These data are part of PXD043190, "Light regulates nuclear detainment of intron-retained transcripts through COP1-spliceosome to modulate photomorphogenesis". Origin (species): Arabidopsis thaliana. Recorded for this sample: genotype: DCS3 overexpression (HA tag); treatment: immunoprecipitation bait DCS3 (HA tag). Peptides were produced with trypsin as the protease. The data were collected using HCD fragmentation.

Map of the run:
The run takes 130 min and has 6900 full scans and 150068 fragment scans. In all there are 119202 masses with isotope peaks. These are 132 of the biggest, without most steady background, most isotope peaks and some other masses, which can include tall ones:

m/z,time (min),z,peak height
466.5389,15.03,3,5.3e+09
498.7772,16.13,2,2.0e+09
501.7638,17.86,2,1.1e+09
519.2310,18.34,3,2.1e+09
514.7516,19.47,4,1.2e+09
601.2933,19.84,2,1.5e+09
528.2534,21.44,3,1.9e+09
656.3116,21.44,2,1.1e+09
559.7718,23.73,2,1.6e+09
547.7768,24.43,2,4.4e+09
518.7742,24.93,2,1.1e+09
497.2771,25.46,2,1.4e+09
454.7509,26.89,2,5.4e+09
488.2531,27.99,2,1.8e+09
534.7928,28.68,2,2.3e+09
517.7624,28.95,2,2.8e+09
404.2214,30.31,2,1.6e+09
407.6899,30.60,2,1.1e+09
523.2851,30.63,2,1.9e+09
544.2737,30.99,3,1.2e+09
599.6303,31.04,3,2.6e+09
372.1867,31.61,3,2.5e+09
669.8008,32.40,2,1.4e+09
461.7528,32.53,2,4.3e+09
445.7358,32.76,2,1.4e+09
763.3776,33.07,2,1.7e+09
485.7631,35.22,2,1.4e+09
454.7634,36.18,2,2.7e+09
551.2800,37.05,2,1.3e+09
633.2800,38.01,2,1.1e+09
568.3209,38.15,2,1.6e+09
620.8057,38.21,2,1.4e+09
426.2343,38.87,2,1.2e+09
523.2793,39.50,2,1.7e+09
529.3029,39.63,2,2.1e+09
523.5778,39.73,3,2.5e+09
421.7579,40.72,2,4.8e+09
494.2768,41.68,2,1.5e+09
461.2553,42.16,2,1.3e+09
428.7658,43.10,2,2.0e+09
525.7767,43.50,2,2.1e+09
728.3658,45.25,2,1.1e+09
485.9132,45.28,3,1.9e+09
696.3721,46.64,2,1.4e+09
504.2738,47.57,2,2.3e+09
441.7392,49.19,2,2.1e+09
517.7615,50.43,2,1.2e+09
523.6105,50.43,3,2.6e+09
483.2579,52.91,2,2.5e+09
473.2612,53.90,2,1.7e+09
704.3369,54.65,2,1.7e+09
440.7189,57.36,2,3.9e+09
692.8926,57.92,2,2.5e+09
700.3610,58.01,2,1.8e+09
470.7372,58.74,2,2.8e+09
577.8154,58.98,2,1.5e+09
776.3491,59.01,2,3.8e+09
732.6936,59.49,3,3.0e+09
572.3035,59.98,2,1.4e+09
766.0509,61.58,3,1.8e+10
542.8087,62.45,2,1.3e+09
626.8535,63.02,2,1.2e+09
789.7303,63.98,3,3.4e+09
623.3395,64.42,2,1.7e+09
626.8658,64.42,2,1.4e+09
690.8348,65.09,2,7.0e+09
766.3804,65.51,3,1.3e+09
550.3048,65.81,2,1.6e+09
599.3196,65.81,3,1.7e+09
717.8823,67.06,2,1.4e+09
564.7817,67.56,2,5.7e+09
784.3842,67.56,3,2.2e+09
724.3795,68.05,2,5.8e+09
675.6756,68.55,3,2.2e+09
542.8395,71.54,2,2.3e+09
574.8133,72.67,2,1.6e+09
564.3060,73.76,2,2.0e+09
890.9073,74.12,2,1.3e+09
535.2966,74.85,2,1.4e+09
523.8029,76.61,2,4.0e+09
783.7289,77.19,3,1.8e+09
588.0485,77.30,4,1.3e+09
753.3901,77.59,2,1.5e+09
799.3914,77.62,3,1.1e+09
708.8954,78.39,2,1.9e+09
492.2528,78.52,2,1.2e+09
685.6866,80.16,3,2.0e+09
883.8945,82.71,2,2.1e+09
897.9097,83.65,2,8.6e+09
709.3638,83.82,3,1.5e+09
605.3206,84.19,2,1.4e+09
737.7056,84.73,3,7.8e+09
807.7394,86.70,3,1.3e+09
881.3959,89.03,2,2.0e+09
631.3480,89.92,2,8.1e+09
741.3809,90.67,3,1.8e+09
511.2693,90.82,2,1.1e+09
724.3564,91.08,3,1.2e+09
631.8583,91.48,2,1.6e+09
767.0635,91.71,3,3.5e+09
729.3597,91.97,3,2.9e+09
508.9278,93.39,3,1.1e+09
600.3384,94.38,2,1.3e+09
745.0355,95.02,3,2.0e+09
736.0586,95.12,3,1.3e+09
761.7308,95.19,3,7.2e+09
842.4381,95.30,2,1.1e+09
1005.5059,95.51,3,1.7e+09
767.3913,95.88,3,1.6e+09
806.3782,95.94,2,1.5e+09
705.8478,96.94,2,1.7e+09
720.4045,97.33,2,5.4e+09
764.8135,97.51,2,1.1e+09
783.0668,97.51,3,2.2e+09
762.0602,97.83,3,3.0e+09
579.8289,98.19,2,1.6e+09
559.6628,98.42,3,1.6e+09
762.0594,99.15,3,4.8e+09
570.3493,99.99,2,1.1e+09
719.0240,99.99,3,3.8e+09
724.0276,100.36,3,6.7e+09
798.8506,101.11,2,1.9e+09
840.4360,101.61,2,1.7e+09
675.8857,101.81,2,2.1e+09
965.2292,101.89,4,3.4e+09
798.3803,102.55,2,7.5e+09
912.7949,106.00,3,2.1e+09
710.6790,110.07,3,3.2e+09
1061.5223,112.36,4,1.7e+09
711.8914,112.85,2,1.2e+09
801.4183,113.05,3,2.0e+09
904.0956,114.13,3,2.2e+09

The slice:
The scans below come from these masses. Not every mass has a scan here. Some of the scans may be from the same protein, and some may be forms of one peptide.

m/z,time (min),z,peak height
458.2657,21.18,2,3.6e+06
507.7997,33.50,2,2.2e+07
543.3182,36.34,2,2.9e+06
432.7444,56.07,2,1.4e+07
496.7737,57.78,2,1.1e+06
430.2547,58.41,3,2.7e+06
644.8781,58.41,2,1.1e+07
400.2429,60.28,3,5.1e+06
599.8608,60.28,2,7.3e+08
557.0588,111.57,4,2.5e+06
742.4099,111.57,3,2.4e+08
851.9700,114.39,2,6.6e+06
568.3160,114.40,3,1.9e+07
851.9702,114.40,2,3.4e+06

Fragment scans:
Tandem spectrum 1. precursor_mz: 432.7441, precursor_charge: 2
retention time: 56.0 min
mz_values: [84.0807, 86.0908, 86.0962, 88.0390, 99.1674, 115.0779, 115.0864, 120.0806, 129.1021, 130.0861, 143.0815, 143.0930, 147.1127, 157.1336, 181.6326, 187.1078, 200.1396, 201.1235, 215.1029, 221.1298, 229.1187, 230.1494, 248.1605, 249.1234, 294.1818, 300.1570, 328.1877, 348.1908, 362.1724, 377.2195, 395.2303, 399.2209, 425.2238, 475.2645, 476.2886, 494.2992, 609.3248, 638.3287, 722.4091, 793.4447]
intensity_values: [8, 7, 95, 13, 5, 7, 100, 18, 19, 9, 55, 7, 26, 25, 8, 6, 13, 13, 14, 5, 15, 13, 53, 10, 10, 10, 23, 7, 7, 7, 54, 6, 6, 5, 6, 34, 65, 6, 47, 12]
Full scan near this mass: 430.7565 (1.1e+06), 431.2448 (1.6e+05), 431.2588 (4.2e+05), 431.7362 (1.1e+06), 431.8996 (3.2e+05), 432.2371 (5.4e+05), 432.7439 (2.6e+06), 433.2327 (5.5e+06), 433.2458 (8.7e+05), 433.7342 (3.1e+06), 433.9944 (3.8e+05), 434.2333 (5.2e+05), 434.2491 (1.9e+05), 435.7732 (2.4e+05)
Suggested sequence: AALDVFTK
Estimated probability: 99%
Source protein: D-3-phosphoglycerate dehydrogenase 1, chloroplastic (PGDH1, O49485)
What each peak is: 147.1127 = y1, 248.1605 = y2, 395.2303 = y3, 494.2992 = y4, 609.3248 = y5, 722.4091 = y6, 793.4447 = y7, 143.0815 = b2, 129.1021 = y1-H2O, 130.0861 = y1-NH3, 230.1494 = y2-H2O, 377.2195 = y3-H2O, 476.2886 = y4-H2O, 115.0864 = a2, 187.1078 = internal DV-CO, 201.1235 = internal LD-CO, 215.1029 = internal DV, 221.1298 = internal FT-CO, 229.1187 = internal LD, 249.1234 = internal FT, 300.1570 = internal ALD, 328.1877 = internal LDV, 348.1908 = internal VFT, 362.1724 = internal DVF, 399.2209 = internal ALDV, 84.0807 = K-NH3 immonium, 86.0962 = L/I immonium, 88.0390 = D immonium, 120.0806 = F immonium

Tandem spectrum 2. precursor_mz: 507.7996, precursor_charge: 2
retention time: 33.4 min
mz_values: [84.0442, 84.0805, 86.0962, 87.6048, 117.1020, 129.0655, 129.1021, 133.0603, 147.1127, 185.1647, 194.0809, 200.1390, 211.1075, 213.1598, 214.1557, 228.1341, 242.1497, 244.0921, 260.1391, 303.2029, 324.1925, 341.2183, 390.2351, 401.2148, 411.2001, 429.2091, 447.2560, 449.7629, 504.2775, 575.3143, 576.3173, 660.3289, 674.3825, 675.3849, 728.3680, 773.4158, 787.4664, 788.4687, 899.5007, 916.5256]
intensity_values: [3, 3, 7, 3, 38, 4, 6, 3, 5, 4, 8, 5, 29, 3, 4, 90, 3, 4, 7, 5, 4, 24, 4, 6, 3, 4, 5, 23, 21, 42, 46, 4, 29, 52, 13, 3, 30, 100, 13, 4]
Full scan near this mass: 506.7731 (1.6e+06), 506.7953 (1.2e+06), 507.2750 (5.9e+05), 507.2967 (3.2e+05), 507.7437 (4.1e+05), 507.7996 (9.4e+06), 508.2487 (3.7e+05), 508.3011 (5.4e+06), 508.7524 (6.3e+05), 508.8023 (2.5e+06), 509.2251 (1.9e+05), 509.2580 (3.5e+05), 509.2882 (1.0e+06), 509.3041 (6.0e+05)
Suggested sequence: VQLVAGGSGVK
Estimated probability: 99%
Source protein: D-3-phosphoglycerate dehydrogenase 1, chloroplastic (PGDH1, O49485)
What each peak is: 147.1127 = y1, 303.2029 = y3, 390.2351 = y4, 447.2560 = y5, 504.2775 = y6, 575.3143 = y7, 674.3825 = y8, 787.4664 = y9, 228.1341 = b2, 341.2183 = b3, 129.1021 = y1-H2O, 211.1075 = b2-NH3, 324.1925 = b3-NH3, 200.1390 = a2, 129.0655 = internal AG, 185.1647 = internal LV-CO, 213.1598 = internal LV, 214.1557 = internal QL-CO, 242.1497 = internal QL, 84.0442 = Q-NH3 immonium, 84.0805 = K-NH3 immonium, 86.0962 = L/I immonium

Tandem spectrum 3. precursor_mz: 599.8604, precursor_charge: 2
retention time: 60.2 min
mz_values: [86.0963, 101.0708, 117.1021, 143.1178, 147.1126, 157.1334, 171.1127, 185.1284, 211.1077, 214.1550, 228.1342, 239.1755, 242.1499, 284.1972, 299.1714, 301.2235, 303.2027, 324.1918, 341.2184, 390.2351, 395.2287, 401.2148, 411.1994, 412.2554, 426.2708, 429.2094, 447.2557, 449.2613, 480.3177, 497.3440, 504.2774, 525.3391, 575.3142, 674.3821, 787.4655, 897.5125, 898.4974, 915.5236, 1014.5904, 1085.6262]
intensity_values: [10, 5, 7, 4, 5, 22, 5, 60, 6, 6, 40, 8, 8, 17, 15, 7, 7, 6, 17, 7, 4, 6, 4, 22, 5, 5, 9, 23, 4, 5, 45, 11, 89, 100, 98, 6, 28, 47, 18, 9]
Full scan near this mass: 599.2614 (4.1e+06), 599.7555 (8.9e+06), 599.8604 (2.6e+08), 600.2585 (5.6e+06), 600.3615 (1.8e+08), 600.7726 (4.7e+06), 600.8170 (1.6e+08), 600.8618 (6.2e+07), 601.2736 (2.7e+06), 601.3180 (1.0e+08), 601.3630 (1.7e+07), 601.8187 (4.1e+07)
Relative to scan 2, this peptide measures about 184.12 Da heavier. Shared peaks include scan 2's y1, y3, y4, y5, y6, y7, y8 and y9. Moved by the same mass: scan 2's b2 to 412.2554 (b4 here), b3 to 525.3391 (b5 here).
Suggested sequence: LAVQLVAGGSGVK
Estimated probability: 99%
Source protein: D-3-phosphoglycerate dehydrogenase 1, chloroplastic (PGDH1, O49485)
What each peak is: 147.1126 = y1, 303.2027 = y3, 390.2351 = y4, 447.2557 = y5, 504.2774 = y6, 575.3142 = y7, 674.3821 = y8, 787.4655 = y9, 915.5236 = y10, 1014.5904 = y11, 1085.6262 = y12, 185.1284 = b2, 284.1972 = b3, 412.2554 = b4, 525.3391 = b5, 897.5125 = y10-H2O, 898.4974 = y10-NH3, 449.2613 = y10-H2O(2+), 395.2287 = b4-NH3, 157.1334 = a2, 497.3440 = a5, 143.1178 = internal AV-CO, 171.1127 = internal AV, 214.1550 = internal QL-CO, 228.1342 = internal VQ, 242.1499 = internal QL, 299.1714 = internal AVQ, 341.2184 = internal VQL, 86.0963 = L/I immonium, 101.0708 = Q immonium

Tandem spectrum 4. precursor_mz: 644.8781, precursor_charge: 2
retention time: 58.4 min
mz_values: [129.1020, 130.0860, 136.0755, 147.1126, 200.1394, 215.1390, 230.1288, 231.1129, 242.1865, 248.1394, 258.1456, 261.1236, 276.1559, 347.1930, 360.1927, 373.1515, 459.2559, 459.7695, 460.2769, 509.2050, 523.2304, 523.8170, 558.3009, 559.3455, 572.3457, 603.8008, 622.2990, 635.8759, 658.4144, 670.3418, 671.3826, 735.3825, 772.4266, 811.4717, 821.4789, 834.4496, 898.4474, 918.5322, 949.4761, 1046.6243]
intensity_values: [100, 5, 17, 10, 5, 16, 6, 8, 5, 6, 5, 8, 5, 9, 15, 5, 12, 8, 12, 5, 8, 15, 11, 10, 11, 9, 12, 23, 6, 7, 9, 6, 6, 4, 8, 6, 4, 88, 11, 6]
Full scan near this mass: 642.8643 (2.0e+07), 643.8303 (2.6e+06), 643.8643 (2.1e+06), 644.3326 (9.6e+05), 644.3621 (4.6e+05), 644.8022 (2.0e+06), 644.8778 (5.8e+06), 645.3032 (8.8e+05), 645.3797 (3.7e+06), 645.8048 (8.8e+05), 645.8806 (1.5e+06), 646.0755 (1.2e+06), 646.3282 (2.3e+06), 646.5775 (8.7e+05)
Suggested sequence: ELKPYVVLAEK
Estimated probability: 99%
Source protein: D-3-phosphoglycerate dehydrogenase 1, chloroplastic (PGDH1, O49485) (or a close relative)
What each peak is: 147.1126 = y1, 276.1559 = y2, 347.1930 = y3, 460.2769 = y4, 559.3455 = y5, 658.4144 = y6, 821.4789 = y7, 918.5322 = y8, 459.7695 = y8(2+), 1046.6243 = y9, 523.8170 = y9(2+), 129.1020 = y1-H2O, 130.0860 = y1-NH3, 258.1456 = y2-H2O, 811.4717 = b7-H2O, 215.1390 = a2, 635.8759 = parent-H2O(2+), 242.1865 = internal LK, 261.1236 = internal PY, 360.1927 = internal PYV, 572.3457 = internal PYVVL, 136.0755 = Y immonium

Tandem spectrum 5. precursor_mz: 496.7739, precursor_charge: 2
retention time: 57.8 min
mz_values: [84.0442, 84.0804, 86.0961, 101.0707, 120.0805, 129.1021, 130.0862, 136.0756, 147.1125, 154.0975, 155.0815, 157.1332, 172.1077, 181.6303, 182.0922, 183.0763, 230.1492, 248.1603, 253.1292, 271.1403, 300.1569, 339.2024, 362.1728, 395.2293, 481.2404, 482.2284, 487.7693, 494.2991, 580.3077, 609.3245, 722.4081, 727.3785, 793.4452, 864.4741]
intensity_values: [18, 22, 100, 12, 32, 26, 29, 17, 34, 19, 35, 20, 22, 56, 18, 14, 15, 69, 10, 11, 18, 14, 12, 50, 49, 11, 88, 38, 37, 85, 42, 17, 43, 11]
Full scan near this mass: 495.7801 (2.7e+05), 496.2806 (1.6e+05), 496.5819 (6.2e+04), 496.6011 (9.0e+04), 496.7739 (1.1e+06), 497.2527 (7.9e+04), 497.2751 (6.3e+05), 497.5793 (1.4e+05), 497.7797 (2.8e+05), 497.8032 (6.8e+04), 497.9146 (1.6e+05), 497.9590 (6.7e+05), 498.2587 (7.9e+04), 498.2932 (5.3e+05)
Against scan 1, the neutral mass is about 128.06 Da heavier. Shared peaks include that scan's y1, y2, y3, y4, y5, y6 and y7. Shifted by that mass: scan 1's b2 to 271.1403 (b3 here).
Suggested sequence: QAALDVFTK
Estimated probability: 99%
Source protein: D-3-phosphoglycerate dehydrogenase 1, chloroplastic (PGDH1, O49485)
What each peak is: 147.1125 = y1, 248.1603 = y2, 395.2293 = y3, 494.2991 = y4, 609.3245 = y5, 722.4081 = y6, 793.4452 = y7, 864.4741 = y8, 271.1403 = b3, 129.1021 = y1-H2O, 130.0862 = y1-NH3, 230.1492 = y2-H2O, 182.0922 = b2-H2O, 183.0763 = b2-NH3, 253.1292 = b3-H2O, 481.2404 = b5-H2O, 482.2284 = b5-NH3, 580.3077 = b6-H2O, 727.3785 = b7-H2O, 101.0707 = a1, 172.1077 = a2, 487.7693 = parent-H2O(2+), 300.1569 = internal ALD, 362.1728 = internal DVF, 84.0442 = Q-NH3 immonium, 84.0804 = K-NH3 immonium, 86.0961 = L/I immonium, 120.0805 = F immonium

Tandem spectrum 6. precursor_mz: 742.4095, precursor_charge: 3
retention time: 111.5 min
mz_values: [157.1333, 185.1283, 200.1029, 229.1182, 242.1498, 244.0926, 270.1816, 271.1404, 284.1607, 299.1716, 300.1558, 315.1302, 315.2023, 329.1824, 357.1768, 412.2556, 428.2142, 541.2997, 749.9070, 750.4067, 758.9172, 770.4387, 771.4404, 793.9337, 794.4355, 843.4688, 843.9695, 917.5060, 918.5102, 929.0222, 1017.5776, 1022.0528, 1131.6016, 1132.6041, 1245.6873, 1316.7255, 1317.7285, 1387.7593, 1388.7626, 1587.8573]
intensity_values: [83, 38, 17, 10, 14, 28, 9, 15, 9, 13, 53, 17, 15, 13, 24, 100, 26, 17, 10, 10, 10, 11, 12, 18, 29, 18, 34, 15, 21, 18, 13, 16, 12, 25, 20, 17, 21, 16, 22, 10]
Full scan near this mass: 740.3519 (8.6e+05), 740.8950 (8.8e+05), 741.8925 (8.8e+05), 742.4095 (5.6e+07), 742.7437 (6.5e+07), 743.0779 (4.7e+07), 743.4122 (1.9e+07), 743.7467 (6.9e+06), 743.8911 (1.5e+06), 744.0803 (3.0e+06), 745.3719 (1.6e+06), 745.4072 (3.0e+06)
Suggested sequence: ALDAGIVAQAALDVFTKEPPAK
Estimated probability: 90%
Source protein: D-3-phosphoglycerate dehydrogenase 1, chloroplastic (PGDH1, O49485)
What each peak is: 315.2023 = y3, 412.2556 = y4, 770.4387 = y7, 917.5060 = y8, 1131.6016 = y10, 185.1283 = b2, 300.1558 = b3, 428.2142 = b5, 541.2997 = b6, 157.1333 = a2, 200.1029 = internal AQ, 229.1182 = internal LD, 242.1498 = internal AGI, 244.0926 = internal DAG, 270.1816 = internal GIV, 271.1404 = internal AQA, 299.1716 = internal VAQ, 357.1768 = internal LDAG

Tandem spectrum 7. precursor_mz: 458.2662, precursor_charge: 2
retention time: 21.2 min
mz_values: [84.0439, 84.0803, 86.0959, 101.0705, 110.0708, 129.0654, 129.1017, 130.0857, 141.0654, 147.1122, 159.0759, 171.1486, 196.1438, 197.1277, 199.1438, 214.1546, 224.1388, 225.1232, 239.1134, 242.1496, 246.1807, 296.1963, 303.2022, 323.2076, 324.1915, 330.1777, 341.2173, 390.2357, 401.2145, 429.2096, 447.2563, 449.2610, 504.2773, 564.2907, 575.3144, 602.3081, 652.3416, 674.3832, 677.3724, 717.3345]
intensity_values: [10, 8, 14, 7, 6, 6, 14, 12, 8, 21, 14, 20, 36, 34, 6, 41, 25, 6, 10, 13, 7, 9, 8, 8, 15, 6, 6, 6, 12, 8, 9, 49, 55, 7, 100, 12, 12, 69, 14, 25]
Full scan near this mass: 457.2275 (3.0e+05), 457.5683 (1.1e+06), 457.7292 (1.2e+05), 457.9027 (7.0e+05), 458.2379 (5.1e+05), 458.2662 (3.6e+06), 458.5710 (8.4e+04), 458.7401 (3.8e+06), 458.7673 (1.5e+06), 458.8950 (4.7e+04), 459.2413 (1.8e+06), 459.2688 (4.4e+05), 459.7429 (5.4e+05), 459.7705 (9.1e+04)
Against scan 2, this peptide measures about 99.07 Da lighter. Recurring here: that scan's y1, y3, y4, y5, y6, y7 and y8. Shifted by that mass: scan 2's b3 to 242.1496 (b2 here).
Suggested sequence: QLVAGGSGVK
Estimated probability: 99%
Source protein: D-3-phosphoglycerate dehydrogenase 1, chloroplastic (PGDH1, O49485)
What each peak is: 147.1122 = y1, 246.1807 = y2, 303.2022 = y3, 390.2357 = y4, 447.2563 = y5, 504.2773 = y6, 575.3144 = y7, 674.3832 = y8, 242.1496 = b2, 341.2173 = b3, 129.1017 = y1-H2O, 130.0857 = y1-NH3, 224.1388 = b2-H2O, 225.1232 = b2-NH3, 323.2076 = b3-H2O, 324.1915 = b3-NH3, 652.3416 = b8-H2O, 101.0705 = a1, 214.1546 = a2, 449.2610 = parent-H2O(2+), 129.0654 = internal AG, 84.0439 = Q-NH3 immonium, 84.0803 = K-NH3 immonium, 86.0959 = L/I immonium

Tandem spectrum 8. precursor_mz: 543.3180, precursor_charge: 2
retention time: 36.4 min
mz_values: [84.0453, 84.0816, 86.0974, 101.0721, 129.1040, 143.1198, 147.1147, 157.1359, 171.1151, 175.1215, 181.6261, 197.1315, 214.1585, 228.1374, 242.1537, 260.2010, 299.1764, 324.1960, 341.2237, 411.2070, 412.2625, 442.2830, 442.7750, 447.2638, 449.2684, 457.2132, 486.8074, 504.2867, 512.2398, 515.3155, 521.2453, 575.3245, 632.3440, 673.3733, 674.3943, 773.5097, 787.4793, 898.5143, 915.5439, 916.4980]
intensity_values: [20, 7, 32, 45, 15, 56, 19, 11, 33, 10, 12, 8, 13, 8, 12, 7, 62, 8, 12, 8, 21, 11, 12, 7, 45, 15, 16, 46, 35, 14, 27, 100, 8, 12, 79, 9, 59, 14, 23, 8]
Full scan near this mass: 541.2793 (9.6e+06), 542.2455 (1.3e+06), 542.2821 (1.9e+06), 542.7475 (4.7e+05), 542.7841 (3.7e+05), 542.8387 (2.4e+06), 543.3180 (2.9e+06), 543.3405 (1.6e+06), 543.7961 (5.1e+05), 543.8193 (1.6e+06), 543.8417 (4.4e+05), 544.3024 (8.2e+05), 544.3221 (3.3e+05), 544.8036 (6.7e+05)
Compared with scan 2, the neutral mass is about 71.04 Da heavier. Recurring here: scan 2's y1, y5, y6, y7, y8 and y9. Moved by the same mass: scan 2's b2 to 299.1764 (b3 here), b3 to 412.2625 (b4 here).
Suggested sequence: AVQLVAGGSGVK
Estimated probability: 99%
Source protein: D-3-phosphoglycerate dehydrogenase 1, chloroplastic (PGDH1, O49485)
What each peak is: 147.1147 = y1, 447.2638 = y5, 504.2867 = y6, 575.3245 = y7, 674.3943 = y8, 787.4793 = y9, 915.5439 = y10, 171.1151 = b2, 299.1764 = b3, 412.2625 = b4, 129.1040 = y1-H2O, 898.5143 = y10-NH3, 449.2684 = y10-H2O(2+), 143.1198 = a2, 214.1585 = internal QL-CO, 228.1374 = internal VQ, 242.1537 = internal QL, 341.2237 = internal VQL, 84.0453 = Q-NH3 immonium, 84.0816 = K-NH3 immonium, 86.0974 = L/I immonium, 101.0721 = Q immonium

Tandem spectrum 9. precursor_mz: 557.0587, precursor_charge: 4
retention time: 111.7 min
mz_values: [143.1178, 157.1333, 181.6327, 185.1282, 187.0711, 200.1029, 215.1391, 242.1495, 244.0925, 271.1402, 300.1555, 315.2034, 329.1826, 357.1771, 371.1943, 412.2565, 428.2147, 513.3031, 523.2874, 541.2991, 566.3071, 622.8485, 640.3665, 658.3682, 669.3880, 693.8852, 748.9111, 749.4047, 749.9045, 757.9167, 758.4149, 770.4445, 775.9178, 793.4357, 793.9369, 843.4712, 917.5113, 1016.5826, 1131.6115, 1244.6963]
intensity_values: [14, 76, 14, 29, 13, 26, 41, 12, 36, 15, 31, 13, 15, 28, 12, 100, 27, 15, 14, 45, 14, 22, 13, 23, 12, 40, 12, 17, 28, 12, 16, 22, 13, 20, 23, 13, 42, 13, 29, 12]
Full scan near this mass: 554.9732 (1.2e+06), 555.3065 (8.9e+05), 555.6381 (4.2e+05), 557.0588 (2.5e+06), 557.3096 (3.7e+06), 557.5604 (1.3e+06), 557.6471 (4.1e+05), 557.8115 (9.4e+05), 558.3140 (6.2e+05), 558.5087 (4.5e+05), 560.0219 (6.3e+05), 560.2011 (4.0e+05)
Same neutral mass as scan 6, at another charge and at about the same time. Recurring here: that scan's b3, b5, b6, y3, y4, y7, y8 and y10.
Suggested sequence: ALDAGIVAQAALDVFTKEPPAK
Estimated probability: 99%
Source protein: D-3-phosphoglycerate dehydrogenase 1, chloroplastic (PGDH1, O49485)
What each peak is: 315.2034 = y3, 412.2565 = y4, 669.3880 = y6, 770.4445 = y7, 917.5113 = y8, 1016.5826 = y9, 1131.6115 = y10, 566.3071 = y10(2+), 1244.6963 = y11, 622.8485 = y11(2+), 658.3682 = y12(2+), 693.8852 = y13(2+), 757.9167 = y14(2+), 793.4357 = y15(2+), 185.1282 = b2, 300.1555 = b3, 371.1943 = b4, 428.2147 = b5, 541.2991 = b6, 640.3665 = b7, 748.9111 = y14-H2O(2+), 749.4047 = y14-NH3(2+), 523.2874 = b6-H2O, 157.1333 = a2, 513.3031 = a6, 187.0711 = internal DA, 200.1029 = internal AQ, 242.1495 = internal AGI, 244.0925 = internal DAG, 271.1402 = internal AQA, 357.1771 = internal LDAG, 749.9045 = y14-NH3(2+)+i, 758.4149 = y14(2+)+i, 793.9369 = y15(2+)+i

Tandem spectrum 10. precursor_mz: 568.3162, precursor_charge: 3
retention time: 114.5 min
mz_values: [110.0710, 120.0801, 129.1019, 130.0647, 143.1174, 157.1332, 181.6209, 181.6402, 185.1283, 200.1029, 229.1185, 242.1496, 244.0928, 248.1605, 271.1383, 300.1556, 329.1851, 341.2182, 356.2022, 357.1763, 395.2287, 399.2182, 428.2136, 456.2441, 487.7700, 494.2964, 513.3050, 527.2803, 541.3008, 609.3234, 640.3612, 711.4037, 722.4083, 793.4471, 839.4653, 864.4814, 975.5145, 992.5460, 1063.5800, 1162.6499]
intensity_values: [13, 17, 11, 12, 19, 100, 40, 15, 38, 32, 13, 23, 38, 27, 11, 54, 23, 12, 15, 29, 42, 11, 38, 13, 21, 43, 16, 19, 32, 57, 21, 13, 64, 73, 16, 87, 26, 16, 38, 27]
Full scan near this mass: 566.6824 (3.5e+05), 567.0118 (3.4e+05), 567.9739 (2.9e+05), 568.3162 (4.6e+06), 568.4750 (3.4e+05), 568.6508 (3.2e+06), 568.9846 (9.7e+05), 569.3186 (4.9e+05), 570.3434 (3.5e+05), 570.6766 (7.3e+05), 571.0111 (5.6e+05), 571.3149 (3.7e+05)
Against scan 9, the neutral mass is about 522.28 Da lighter. Shared peaks include scan 9's b2, b3, b5, b6 and b7. Shifted by that mass: that scan's y7 to 248.1605 (y2 here), y8 to 395.2287 (y3 here), y9 to 494.2964 (y4 here), y10 to 609.3234 (y5 here), y11 to 722.4083 (y6 here).
Suggested sequence: ALDAGIVAQAALDVFTK
Estimated probability: 99%
Source protein: D-3-phosphoglycerate dehydrogenase 1, chloroplastic (PGDH1, O49485)
What each peak is: 248.1605 = y2, 395.2287 = y3, 494.2964 = y4, 609.3234 = y5, 722.4083 = y6, 793.4471 = y7, 864.4814 = y8, 992.5460 = y9, 1063.5800 = y10, 1162.6499 = y11, 185.1283 = b2, 300.1556 = b3, 428.2136 = b5, 541.3008 = b6, 640.3612 = b7, 711.4037 = b8, 839.4653 = b9, 129.1019 = y1-H2O, 975.5145 = y9-NH3, 487.7700 = y9-H2O(2+), 157.1332 = a2, 513.3050 = a6, 200.1029 = internal AQ, 229.1185 = internal LD, 242.1496 = internal AGI, 244.0928 = internal DAG, 271.1383 = internal AQA, 341.2182 = internal AGIV, 357.1763 = internal LDAG, 120.0801 = F immonium

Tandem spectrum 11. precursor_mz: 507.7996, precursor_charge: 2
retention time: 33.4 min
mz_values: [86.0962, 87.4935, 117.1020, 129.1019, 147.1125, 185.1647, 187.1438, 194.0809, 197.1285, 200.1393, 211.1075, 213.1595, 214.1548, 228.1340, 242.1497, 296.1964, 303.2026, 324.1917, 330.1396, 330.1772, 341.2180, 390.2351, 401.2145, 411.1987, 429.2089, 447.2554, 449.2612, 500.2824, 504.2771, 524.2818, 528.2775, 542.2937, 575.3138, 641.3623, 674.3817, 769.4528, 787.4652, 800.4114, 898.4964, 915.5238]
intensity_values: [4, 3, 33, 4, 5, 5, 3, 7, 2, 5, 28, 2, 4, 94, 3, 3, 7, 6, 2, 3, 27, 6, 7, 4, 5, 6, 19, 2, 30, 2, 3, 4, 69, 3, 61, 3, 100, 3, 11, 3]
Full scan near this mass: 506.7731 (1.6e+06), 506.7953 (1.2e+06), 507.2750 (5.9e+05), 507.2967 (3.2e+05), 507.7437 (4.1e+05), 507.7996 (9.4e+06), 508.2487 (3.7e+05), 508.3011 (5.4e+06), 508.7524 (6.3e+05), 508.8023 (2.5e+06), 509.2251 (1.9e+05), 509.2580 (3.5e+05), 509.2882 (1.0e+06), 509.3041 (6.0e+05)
Same precursor as scan 2 and at about the same time. Recurring here: scan 2's y1, y3, y4, y5, y6, y7, y8 and y9.
Suggested sequence: VQLVAGGSGVK
Estimated probability: 99%
Source protein: D-3-phosphoglycerate dehydrogenase 1, chloroplastic (PGDH1, O49485)
What each peak is: 147.1125 = y1, 303.2026 = y3, 390.2351 = y4, 447.2554 = y5, 504.2771 = y6, 575.3138 = y7, 674.3817 = y8, 787.4652 = y9, 915.5238 = y10, 228.1340 = b2, 341.2180 = b3, 129.1019 = y1-H2O, 769.4528 = y9-H2O, 898.4964 = y10-NH3, 449.2612 = y10-H2O(2+), 211.1075 = b2-NH3, 324.1917 = b3-NH3, 200.1393 = a2, 185.1647 = internal LV-CO, 213.1595 = internal LV, 214.1548 = internal QL-CO, 242.1497 = internal QL, 86.0962 = L/I immonium

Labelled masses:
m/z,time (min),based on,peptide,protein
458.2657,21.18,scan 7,QLVAGGSGVK,PGDH1
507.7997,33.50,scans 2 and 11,VQLVAGGSGVK,PGDH1
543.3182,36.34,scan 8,AVQLVAGGSGVK,PGDH1
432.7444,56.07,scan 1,AALDVFTK,PGDH1
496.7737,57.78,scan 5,QAALDVFTK,PGDH1
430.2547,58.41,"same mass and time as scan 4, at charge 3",ELKPYVVLAEK,PGDH1 (or a close relative)
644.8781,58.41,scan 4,ELKPYVVLAEK,PGDH1 (or a close relative)
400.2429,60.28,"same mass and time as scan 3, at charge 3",LAVQLVAGGSGVK,PGDH1
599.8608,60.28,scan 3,LAVQLVAGGSGVK,PGDH1
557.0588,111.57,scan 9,ALDAGIVAQAALDVFTKEPPAK,PGDH1
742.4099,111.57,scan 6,ALDAGIVAQAALDVFTKEPPAK,PGDH1
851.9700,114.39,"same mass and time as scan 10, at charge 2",ALDAGIVAQAALDVFTK,PGDH1
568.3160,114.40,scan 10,ALDAGIVAQAALDVFTK,PGDH1
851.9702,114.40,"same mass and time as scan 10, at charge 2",ALDAGIVAQAALDVFTK,PGDH1

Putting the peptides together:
- Scans 1, 2, 3, 4, 5, 6, 7, 8, 9, 10 and 11: 9 peptides of D-3-phosphoglycerate dehydrogenase 1, chloroplastic (PGDH1, O49485). These scans cover residues 303-324, 384-394 and 398-410 of its 603 residues. 1 of the peptides could also come from a close relative.